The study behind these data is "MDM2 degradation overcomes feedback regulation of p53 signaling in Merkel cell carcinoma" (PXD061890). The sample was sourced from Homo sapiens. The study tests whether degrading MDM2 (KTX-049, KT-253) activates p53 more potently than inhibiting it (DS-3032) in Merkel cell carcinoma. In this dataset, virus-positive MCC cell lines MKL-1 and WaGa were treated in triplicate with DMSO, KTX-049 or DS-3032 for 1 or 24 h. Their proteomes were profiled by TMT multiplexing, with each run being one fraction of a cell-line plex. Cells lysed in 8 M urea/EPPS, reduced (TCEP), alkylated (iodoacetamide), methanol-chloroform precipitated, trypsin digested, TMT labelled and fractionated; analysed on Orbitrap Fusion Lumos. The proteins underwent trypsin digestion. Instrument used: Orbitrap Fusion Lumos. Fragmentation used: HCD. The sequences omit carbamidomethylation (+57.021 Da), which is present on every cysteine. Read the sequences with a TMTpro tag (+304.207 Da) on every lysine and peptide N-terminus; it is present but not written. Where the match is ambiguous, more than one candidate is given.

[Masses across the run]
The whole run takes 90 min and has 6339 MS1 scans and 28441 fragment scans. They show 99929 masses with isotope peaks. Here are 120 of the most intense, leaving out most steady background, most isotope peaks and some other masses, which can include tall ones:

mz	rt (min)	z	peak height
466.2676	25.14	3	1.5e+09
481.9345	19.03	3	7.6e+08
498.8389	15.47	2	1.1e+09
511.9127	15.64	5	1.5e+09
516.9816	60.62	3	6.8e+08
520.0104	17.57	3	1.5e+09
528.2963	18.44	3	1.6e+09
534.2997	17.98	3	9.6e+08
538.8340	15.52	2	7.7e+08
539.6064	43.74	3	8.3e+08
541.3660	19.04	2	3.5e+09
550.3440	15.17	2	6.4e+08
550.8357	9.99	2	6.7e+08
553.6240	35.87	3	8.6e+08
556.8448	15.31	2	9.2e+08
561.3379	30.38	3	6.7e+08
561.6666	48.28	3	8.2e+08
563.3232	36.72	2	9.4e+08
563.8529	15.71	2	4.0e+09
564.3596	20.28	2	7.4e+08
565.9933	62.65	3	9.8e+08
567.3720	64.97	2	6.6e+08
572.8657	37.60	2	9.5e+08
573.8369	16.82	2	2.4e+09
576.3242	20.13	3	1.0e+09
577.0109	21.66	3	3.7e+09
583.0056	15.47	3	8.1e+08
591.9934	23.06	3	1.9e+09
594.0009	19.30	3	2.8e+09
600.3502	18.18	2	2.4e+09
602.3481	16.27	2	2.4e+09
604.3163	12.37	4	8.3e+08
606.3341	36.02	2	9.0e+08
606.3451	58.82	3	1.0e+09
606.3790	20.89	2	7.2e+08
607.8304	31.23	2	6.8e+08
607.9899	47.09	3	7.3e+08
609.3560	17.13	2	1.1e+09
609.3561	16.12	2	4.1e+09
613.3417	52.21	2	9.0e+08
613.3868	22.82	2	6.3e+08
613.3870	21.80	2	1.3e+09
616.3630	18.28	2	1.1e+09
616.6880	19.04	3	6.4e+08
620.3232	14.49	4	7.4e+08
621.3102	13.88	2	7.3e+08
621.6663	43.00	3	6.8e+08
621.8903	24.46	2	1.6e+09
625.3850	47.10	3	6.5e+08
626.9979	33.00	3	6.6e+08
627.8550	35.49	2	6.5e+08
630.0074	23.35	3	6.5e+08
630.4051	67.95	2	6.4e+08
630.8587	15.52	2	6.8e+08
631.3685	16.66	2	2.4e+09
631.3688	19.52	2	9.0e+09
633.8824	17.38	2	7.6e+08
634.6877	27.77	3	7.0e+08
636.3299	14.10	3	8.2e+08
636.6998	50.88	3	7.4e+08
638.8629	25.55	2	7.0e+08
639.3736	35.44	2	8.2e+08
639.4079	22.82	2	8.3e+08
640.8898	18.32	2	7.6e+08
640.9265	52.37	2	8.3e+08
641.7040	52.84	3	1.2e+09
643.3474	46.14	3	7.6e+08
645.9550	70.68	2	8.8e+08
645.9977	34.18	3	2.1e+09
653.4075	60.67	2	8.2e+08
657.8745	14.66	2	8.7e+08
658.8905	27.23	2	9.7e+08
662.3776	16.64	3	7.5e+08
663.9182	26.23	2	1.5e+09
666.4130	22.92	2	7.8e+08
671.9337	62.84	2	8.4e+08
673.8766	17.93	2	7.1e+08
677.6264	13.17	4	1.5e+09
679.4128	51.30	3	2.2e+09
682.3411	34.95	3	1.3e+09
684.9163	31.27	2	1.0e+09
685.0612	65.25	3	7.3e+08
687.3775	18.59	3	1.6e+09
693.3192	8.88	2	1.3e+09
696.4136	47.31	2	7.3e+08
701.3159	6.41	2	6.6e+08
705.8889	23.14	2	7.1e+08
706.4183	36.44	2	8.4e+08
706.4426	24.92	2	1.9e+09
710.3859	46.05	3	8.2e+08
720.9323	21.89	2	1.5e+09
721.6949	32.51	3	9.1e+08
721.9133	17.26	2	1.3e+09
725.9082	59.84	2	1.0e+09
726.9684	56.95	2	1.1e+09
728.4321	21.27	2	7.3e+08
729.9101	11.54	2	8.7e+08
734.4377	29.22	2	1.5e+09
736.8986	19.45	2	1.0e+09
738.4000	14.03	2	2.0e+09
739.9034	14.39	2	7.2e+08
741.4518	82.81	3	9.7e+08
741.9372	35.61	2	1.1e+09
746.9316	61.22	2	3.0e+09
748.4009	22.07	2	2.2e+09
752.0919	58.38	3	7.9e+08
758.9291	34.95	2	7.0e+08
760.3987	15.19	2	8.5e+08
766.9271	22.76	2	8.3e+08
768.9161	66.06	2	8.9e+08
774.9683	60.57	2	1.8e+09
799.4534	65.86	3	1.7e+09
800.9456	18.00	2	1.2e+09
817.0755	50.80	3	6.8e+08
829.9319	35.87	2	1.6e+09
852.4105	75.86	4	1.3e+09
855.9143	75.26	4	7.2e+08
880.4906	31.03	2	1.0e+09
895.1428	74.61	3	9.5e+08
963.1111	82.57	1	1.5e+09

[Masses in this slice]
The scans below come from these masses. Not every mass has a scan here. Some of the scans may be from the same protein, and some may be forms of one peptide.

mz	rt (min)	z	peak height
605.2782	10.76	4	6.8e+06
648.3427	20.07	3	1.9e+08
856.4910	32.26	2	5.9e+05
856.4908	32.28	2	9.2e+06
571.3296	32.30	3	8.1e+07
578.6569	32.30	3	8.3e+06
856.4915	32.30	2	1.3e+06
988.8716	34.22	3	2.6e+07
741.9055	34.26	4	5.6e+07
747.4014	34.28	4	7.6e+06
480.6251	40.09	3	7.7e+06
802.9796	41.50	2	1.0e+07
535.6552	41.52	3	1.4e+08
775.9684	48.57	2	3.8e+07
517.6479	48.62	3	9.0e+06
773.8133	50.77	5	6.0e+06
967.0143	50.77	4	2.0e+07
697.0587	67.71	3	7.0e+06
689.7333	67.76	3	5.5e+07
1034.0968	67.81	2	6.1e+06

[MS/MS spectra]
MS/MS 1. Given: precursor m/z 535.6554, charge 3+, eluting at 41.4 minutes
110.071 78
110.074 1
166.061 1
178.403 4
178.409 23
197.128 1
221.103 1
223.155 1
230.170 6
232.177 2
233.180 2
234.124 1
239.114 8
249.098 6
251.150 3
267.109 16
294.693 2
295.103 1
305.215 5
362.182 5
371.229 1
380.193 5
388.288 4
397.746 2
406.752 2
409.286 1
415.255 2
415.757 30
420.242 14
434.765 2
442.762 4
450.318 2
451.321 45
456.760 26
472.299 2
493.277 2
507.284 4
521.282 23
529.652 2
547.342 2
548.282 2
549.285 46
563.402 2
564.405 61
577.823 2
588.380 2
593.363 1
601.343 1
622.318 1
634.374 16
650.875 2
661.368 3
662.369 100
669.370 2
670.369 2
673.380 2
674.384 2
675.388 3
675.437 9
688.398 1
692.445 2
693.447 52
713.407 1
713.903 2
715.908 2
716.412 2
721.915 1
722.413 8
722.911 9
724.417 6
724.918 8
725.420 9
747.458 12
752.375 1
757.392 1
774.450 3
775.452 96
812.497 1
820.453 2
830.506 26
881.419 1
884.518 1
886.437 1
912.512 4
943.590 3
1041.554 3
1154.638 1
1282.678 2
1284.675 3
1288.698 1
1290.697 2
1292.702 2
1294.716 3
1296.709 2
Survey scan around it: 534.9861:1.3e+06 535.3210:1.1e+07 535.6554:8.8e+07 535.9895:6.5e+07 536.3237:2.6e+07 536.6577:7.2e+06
Likeliest peptide: DELIHELK - secure, 99%
From: Eukaryotic translation initiation factor 5B (EIF5B, O60841)
Fragment matches: b3 at 662.369, b4 at 775.452, immonium H at 110.071, y2 at 564.405, y3 at 693.447, b2 at 549.285, y1 at 451.321, y4²⁺ at 415.757, b5²⁺ at 456.760, y4 at 830.506, b6²⁺ at 521.282, int(HE) at 267.109, a3 at 634.374, b1 at 420.242, a4 at 747.458, y3-H2O at 675.437, int(HE-CO) at 239.114, int(HE-H2O) at 249.098, intact tag at 305.215, int(IHE) at 380.193, int(IHE-H2O) at 362.182, b5 at 912.512, b6 at 1041.554, y5 at 943.590, int(IH) at 251.150, b7²⁺ at 577.823, precursor-H2O³⁺ at 529.652, int(ELIH) at 493.277, y4-H2O²⁺ at 406.752, y5²⁺ at 472.299, a5 at 884.518, b7 at 1154.638, y4-H2O at 812.497, y7²⁺ at 593.363, int(IH-CO) at 223.155

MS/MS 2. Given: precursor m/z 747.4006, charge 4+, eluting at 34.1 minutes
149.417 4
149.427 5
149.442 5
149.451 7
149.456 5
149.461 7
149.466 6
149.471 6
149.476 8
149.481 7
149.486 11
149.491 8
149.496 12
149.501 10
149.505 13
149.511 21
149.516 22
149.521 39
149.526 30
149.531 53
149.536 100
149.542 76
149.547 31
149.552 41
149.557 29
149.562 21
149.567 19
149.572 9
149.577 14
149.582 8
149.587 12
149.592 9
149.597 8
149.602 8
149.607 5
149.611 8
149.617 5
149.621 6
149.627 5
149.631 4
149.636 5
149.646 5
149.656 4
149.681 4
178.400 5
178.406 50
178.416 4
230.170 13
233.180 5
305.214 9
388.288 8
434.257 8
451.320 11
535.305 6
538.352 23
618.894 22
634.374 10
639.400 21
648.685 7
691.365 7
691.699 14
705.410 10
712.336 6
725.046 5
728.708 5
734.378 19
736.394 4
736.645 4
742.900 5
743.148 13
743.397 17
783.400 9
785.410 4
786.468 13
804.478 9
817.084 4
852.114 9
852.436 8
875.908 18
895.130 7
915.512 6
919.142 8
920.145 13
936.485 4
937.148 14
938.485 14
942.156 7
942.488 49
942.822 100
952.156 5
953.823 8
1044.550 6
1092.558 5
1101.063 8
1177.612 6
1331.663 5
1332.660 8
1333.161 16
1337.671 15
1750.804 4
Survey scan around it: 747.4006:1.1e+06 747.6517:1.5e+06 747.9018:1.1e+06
Likeliest peptide: ETVAVKPTENNEEEFTSK with a sodium ion in place of a proton (+21.982 Da) (unlocalised) - uncertain, 40%; alternatively anything else - uncertain, 60%
From: Eukaryotic translation initiation factor 5B (EIF5B, O60841), if the peptide is right
Fragment matches: y2 at 538.352, b6²⁺ at 618.894, y3 at 639.400, y12²⁺ at 875.908, precursor-NH3⁴⁺ M+1 at 743.397, precursor-NH3⁴⁺ at 743.148, y4 at 786.468, y1 at 451.320, b4 at 705.410, b3 at 634.374, b5 at 804.478, intact tag at 305.214, b1 at 434.257, b14²⁺ at 1101.063, y9²⁺ at 712.336, y5 at 915.512, y6 at 1044.550, b2 at 535.305, b14-NH3²⁺ at 1092.558, precursor-H2O⁴⁺ at 742.900, y12 at 1750.804

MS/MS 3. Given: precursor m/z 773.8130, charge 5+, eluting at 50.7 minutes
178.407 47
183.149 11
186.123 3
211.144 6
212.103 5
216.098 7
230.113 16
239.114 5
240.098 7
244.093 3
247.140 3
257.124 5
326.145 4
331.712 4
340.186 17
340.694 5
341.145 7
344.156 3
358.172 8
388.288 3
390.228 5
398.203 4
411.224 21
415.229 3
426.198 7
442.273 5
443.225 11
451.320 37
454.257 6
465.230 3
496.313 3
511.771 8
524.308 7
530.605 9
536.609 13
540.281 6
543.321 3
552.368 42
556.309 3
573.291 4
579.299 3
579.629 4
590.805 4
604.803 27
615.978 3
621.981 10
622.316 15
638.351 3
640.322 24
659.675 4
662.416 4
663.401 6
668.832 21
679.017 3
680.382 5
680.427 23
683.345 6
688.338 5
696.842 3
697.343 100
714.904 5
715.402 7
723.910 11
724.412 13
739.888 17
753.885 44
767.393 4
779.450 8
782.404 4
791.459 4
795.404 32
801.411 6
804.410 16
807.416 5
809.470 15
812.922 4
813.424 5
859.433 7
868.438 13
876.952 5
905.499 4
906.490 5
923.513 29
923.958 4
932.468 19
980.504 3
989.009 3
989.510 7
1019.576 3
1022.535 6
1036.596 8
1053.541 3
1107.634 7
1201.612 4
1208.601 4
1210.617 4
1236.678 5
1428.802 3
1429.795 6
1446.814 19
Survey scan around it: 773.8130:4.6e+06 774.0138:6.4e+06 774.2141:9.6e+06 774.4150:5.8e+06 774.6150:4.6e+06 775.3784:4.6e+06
Likeliest peptide: HTHVQDGEAGGITQQIGATNVPLEAINEQTK - secure, 99%
From: Eukaryotic translation initiation factor 5B (EIF5B, O60841)
Fragment matches: b11²⁺ at 697.343, b12²⁺ at 753.885, y2 at 552.368, y1 at 451.320, b13-H2O²⁺ at 795.404, y5 at 923.513, b8²⁺ at 604.803, b9²⁺ at 640.322, y3 at 680.427, int(PLEA) at 411.224, b10²⁺ at 668.832, y10 at 1446.814, b15²⁺ at 932.468, int(PLE) at 340.186, b13²⁺ at 804.410, int(TQ) at 230.113, b15³⁺ M+1 at 622.316, y4 at 809.470, b13³⁺ at 536.609, b14²⁺ at 868.438, y10²⁺ M+1 at 724.412, int(PL-CO) at 183.149, y10²⁺ at 723.910, b15³⁺ at 621.981, int(TQQ) at 358.172, b6²⁺ at 511.771, y6 at 1036.596, b4 at 779.450, b14-H2O²⁺ at 859.433, int(PLEAI) at 524.308, y7 at 1107.634, b16²⁺ M+1 at 989.510, int(TN) at 216.098, y10-NH3²⁺ at 715.402, b7²⁺ at 540.281, int(PL) at 211.144, y3-NH3 at 663.401, b6 at 1022.535, b5²⁺ at 454.257, y10-NH3 at 1429.795, b3 at 680.382, y5-NH3 at 906.490, int(QQ) at 257.124, b4²⁺ at 390.228, int(TQ-H2O) at 212.103, b11-H2O²⁺ at 688.338, b1 at 442.273, y10-H2O²⁺ at 714.904, b3²⁺ at 340.694, int(TH) at 239.114, y8 at 1236.678, b15-NH3²⁺ at 923.958, b14³⁺ M+1 at 579.629, y3-H2O²⁺ at 331.712, b16³⁺ at 659.675, y5-H2O at 905.499, b8 at 1208.601, y4-H2O at 791.459, b21-NH3²⁺ at 1201.612, y3-H2O at 662.416, b2 at 543.321, int(QD) at 244.093, int(PLEAIN) at 638.351, b14³⁺ at 579.299, int(GATN) at 344.156, b11³⁺ at 465.230, b16²⁺ at 989.009, b16-NH3²⁺ at 980.504, y6-NH3 at 1019.576, y10-H2O at 1428.802

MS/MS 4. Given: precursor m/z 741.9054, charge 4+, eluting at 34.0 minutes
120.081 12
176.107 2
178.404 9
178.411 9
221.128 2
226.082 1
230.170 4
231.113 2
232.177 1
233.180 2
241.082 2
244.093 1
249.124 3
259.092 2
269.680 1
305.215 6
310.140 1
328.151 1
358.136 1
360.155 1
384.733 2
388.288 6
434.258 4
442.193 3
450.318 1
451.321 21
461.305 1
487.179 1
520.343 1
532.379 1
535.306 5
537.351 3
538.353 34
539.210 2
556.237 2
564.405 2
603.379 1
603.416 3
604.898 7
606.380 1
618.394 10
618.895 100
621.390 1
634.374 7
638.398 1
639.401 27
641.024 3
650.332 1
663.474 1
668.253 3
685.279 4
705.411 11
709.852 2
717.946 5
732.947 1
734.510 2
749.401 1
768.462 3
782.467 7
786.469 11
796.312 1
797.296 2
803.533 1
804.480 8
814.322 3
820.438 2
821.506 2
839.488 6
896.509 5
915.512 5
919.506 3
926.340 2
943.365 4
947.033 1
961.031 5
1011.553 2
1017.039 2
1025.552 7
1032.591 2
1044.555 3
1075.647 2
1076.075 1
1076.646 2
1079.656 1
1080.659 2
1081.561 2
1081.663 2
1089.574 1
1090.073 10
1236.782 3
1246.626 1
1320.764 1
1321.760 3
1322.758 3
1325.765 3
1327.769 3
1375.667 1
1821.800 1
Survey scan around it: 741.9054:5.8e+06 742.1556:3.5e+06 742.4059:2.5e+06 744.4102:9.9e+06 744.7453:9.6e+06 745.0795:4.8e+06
Likeliest peptide: ETVAVKPTENNEEEFTSK - secure, 99%
From: Eukaryotic translation initiation factor 5B (EIF5B, O60841)
Fragment matches: b6²⁺ at 618.895, y2 at 538.353, y3 at 639.401, y1 at 451.321, immonium F at 120.081, y4 at 786.469, b4 at 705.411, b14²⁺ at 1090.073, b5 at 804.480, b3 at 634.374, b9²⁺ at 782.467, b13²⁺ at 1025.552, intact tag at 305.215, b10²⁺ at 839.488, y5 at 915.512, b8²⁺ at 717.946, b12²⁺ at 961.031, b2 at 535.306, b11²⁺ at 896.509, int(PTENNE) at 685.279, b1 at 434.258, b6 at 1236.782, int(PTEN) at 442.193, y4-H2O at 768.462, y6 at 1044.555, int(FT) at 249.124, int(AVK) at 603.416, int(PTENN) at 556.237, int(EE-H2O) at 241.082, int(EE) at 259.092, int(FT-CO) at 221.128, int(FT-H2O) at 231.113, b13-NH3²⁺ at 1017.039, y4-H2O²⁺ at 384.733, b14-NH3²⁺ at 1081.561, int(VK) at 532.379, a3 at 606.380, y3-H2O at 621.390, y2-H2O at 520.343, int(ENNE) at 487.179, int(PTE-H2O) at 310.140, y2²⁺ at 269.680, int(EN) at 244.093, int(EN-H2O) at 226.082, int(ENN) at 358.136, int(PTE) at 328.151

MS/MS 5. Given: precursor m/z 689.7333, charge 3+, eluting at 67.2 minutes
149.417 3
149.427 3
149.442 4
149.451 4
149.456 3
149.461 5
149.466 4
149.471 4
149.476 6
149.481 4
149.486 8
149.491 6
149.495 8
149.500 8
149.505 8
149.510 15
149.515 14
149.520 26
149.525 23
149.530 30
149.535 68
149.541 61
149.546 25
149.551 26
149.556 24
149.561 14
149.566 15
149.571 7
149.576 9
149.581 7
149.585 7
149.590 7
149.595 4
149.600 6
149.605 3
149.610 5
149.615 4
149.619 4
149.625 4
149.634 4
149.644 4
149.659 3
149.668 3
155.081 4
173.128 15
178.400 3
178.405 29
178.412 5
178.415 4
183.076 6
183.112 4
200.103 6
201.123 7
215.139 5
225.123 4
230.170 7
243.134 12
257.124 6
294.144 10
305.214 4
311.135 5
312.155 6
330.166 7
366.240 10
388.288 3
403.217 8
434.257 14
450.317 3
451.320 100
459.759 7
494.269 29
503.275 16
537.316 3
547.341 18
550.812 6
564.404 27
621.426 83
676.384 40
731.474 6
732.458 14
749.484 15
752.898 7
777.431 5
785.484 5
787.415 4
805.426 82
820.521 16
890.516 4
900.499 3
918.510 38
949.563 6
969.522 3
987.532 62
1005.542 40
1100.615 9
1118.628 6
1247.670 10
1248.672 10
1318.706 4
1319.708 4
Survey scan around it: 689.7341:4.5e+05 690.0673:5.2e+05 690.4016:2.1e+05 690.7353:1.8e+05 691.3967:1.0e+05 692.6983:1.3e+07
Likeliest peptide: ELEELSLEAQGIK - secure, 99%
From: Eukaryotic translation initiation factor 5B (EIF5B, O60841)
Fragment matches: y1 at 451.320, y3 at 621.426, b4 at 805.426, b6-H2O at 987.532, b3 at 676.384, b6 at 1005.542, b5 at 918.510, y2 at 564.404, b2 at 547.341, y5 at 820.521, y4 at 749.484, int(LS-CO) at 173.128, b1 at 434.257, y4-NH3 at 732.458, int(LE) at 243.134, b8 M+1 at 1248.672, b8 at 1247.670, b7-H2O at 1100.615, int(ELS) at 330.166, int(LS) at 201.123, int(AQG) at 257.124, int(ELS-H2O) at 312.155, int(AQ) at 200.103, b7 at 1118.628, y4-H2O at 731.474, y6 at 949.563, int(LE-CO) at 215.139, a4 at 777.431, b4-H2O at 787.415, intact tag at 305.214, b9 M+1 at 1319.708, int(LE-H2O) at 225.123, b9 at 1318.706, int(LS-H2O) at 183.112, a5 at 890.516, b5-H2O at 900.499

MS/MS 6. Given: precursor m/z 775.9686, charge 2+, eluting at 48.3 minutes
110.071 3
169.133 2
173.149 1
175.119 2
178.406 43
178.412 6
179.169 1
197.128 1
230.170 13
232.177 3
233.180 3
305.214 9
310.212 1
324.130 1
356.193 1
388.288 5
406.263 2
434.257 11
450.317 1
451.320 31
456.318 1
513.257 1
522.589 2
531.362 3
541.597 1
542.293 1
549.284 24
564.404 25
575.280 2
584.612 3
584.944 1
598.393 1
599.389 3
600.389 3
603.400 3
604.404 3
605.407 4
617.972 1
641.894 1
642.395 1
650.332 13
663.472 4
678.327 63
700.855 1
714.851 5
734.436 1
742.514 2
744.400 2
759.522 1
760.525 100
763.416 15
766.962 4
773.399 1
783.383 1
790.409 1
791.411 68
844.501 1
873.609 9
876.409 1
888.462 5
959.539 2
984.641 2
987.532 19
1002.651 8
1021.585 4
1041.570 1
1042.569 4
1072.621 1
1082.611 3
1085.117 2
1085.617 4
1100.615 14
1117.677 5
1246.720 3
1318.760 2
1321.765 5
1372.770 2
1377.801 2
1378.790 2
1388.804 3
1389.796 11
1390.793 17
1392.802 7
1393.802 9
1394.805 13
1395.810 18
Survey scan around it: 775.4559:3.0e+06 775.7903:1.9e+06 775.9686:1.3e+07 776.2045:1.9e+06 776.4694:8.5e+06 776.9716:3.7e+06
Likeliest peptide: EDEIPVLK - secure, 99%
From: Eukaryotic translation initiation factor 5B (EIF5B, O60841)
Fragment matches: y4 at 760.525, b4 at 791.411, b3 at 678.327, y1 at 451.320, y2 at 564.404, b2 at 549.284, b6 at 987.532, a4 at 763.416, b7 at 1100.615, a3 at 650.332, b1 at 434.257, y5 at 873.609, intact tag at 305.214, y6 at 1002.651, y7 at 1117.677, b5 at 888.462, y3 at 663.472, precursor-H2O²⁺ at 766.962, b7-H2O at 1082.611, a6 at 959.539, y6-H2O at 984.641, int(PV-CO) at 169.133, a1 at 406.263, y4-H2O at 742.514, a7 at 1072.621, int(IPV) at 310.212, b4-H2O at 773.399, int(PV) at 197.128

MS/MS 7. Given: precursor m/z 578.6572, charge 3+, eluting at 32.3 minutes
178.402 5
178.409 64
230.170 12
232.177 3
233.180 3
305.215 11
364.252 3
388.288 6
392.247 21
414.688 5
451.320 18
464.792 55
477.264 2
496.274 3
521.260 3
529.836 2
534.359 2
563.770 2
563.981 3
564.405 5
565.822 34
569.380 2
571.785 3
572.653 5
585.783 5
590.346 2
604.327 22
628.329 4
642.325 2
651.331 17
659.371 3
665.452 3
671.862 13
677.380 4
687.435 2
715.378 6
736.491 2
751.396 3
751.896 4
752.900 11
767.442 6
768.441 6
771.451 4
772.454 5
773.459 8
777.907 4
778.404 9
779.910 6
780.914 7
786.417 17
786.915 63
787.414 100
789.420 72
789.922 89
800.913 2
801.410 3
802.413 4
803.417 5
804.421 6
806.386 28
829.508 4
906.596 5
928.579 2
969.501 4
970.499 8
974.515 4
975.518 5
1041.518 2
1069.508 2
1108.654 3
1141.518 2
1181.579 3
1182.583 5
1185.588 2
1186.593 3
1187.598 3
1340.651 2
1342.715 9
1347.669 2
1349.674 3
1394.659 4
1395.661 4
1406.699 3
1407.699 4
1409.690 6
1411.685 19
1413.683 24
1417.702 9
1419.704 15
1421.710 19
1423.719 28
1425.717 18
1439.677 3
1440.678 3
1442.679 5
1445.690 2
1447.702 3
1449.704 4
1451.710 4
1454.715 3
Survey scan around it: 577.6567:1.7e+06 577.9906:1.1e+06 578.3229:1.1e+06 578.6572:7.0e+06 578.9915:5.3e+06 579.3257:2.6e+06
Likeliest peptide: no confident match

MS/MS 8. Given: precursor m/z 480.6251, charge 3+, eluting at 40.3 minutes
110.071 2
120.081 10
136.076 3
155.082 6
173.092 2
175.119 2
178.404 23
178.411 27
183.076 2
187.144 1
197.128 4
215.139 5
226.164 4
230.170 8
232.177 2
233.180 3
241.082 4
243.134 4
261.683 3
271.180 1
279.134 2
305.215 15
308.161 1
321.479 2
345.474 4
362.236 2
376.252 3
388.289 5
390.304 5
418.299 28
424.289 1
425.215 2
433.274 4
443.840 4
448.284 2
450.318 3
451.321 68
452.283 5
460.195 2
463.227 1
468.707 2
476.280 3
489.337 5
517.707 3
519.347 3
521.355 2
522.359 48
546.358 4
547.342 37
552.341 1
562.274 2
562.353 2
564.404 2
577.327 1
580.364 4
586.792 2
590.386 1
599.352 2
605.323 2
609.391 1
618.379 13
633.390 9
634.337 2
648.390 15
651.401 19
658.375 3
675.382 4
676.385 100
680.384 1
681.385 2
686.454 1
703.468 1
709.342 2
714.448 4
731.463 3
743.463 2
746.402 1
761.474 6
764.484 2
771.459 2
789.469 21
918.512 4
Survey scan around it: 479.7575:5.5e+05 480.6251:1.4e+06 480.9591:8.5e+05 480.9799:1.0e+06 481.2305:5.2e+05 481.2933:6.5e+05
Likeliest peptide: LEELEAK - favoured, 65%; alternatively LEEIEAK - outside chance, 30%
From: Eukaryotic translation initiation factor 5B (EIF5B, O60841) (or a close relative)
Fragment matches, taking the likeliest candidate: b3 at 676.385, y1 at 451.321, y2 at 522.359, b2 at 547.342, b1 at 418.299, b4 at 789.469, y3 at 651.401, a3 at 648.390, intact tag at 305.215, y3-H2O at 633.390, a4 at 761.474, int(EL-CO) at 215.139, a1 at 390.304, y1²⁺ at 226.164, int(EL) at 243.134, b5 at 918.512, b3-H2O at 658.375, a2 at 519.347, y2²⁺ at 261.683, b4-H2O at 771.459, y4 at 764.484

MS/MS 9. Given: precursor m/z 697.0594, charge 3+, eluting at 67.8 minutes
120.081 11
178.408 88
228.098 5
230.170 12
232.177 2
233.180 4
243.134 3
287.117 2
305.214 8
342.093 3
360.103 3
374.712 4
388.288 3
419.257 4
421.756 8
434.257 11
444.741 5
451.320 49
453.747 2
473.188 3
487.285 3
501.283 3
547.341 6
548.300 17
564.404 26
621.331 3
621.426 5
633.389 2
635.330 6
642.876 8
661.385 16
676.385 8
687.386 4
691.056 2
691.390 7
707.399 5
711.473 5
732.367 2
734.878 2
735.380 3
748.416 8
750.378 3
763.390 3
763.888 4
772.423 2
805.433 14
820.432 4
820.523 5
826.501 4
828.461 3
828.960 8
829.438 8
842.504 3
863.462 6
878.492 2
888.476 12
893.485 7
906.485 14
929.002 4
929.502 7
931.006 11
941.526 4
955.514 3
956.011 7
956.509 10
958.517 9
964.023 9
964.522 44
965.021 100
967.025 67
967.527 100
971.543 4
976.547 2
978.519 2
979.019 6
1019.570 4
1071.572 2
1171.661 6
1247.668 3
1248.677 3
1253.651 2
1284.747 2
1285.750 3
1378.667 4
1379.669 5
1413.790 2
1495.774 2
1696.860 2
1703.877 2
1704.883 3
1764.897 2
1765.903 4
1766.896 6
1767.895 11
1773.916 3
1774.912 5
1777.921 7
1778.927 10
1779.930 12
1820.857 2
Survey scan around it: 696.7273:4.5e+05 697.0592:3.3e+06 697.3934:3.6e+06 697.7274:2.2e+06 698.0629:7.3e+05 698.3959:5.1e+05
Likeliest peptide: none found

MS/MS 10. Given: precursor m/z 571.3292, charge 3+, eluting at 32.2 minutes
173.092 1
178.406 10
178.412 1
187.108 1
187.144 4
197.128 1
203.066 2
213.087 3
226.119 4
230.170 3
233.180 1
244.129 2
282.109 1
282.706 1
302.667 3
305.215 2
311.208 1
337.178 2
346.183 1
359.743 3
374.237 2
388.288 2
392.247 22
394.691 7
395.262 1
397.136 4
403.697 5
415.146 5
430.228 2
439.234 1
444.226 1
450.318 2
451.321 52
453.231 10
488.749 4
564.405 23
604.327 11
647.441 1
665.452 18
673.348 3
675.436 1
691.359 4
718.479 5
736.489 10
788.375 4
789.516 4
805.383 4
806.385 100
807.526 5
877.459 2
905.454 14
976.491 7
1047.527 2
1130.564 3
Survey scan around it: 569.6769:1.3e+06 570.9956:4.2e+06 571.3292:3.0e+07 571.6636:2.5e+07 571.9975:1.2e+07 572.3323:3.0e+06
Likeliest peptide: SPDSDVAATLK - secure, 99%
From: Eukaryotic translation initiation factor 5B (EIF5B, O60841)
Fragment matches: b5 at 806.385, y1 at 451.321, y2 at 564.405, b1 at 392.247, y3 at 665.452, b6 at 905.454, b3 at 604.327, y4 at 736.489, b7 at 976.491, y4-H2O at 718.479, y5 at 807.526, int(PDSD) at 415.146, b4 at 691.359, y5-H2O at 789.516, int(AAT-H2O) at 226.119, b5-H2O at 788.375, b9-H2O at 1130.564, int(PD) at 213.087, b4-H2O at 673.348, y4-H2O²⁺ at 359.743, intact tag at 305.215, int(DS) at 203.066, b8 at 1047.527, int(AAT) at 244.129, a6 at 877.459, int(AT) at 173.092, y3-H2O at 647.441, y2²⁺ at 282.706, y5-H2O²⁺ at 395.262

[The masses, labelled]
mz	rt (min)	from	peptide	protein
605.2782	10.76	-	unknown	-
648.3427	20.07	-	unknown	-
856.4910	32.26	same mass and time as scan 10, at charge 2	SPDSDVAATLK	EIF5B
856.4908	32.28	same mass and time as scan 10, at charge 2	SPDSDVAATLK	EIF5B
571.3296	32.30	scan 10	SPDSDVAATLK	EIF5B
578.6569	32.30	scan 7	unknown	-
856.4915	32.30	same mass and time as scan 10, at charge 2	SPDSDVAATLK	EIF5B
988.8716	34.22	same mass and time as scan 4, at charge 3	ETVAVKPTENNEEEFTSK	EIF5B
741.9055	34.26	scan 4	ETVAVKPTENNEEEFTSK	EIF5B
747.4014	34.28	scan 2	ETVAVKPTENNEEEFTSK with a sodium ion in place of a proton (+21.982 Da); the site is not settled (only a guess)	EIF5B, if the peptide is right
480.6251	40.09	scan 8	LEELEAK (I or L uncertain)	EIF5B (or a close relative)
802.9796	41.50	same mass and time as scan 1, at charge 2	DELIHELK	EIF5B
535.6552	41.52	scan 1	DELIHELK	EIF5B
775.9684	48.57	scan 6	EDEIPVLK	EIF5B
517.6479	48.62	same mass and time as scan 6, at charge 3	EDEIPVLK	EIF5B
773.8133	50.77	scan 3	HTHVQDGEAGGITQQIGATNVPLEAINEQTK	EIF5B
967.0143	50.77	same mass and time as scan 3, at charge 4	HTHVQDGEAGGITQQIGATNVPLEAINEQTK	EIF5B
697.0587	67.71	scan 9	unknown	-
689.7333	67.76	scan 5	ELEELSLEAQGIK	EIF5B
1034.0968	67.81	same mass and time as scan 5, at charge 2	ELEELSLEAQGIK	EIF5B

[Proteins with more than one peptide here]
- Scans 1, 3, 4, 5, 6, 8 and 10: 7 peptides of Eukaryotic translation initiation factor 5B (EIF5B, O60841). These scans cover residues 61-73, 77-94, 369-375, 653-683, 767-777 and 953-968 of its 1220 residues. 1 of the peptides could also come from a close relative. Scan 2 may belong here too.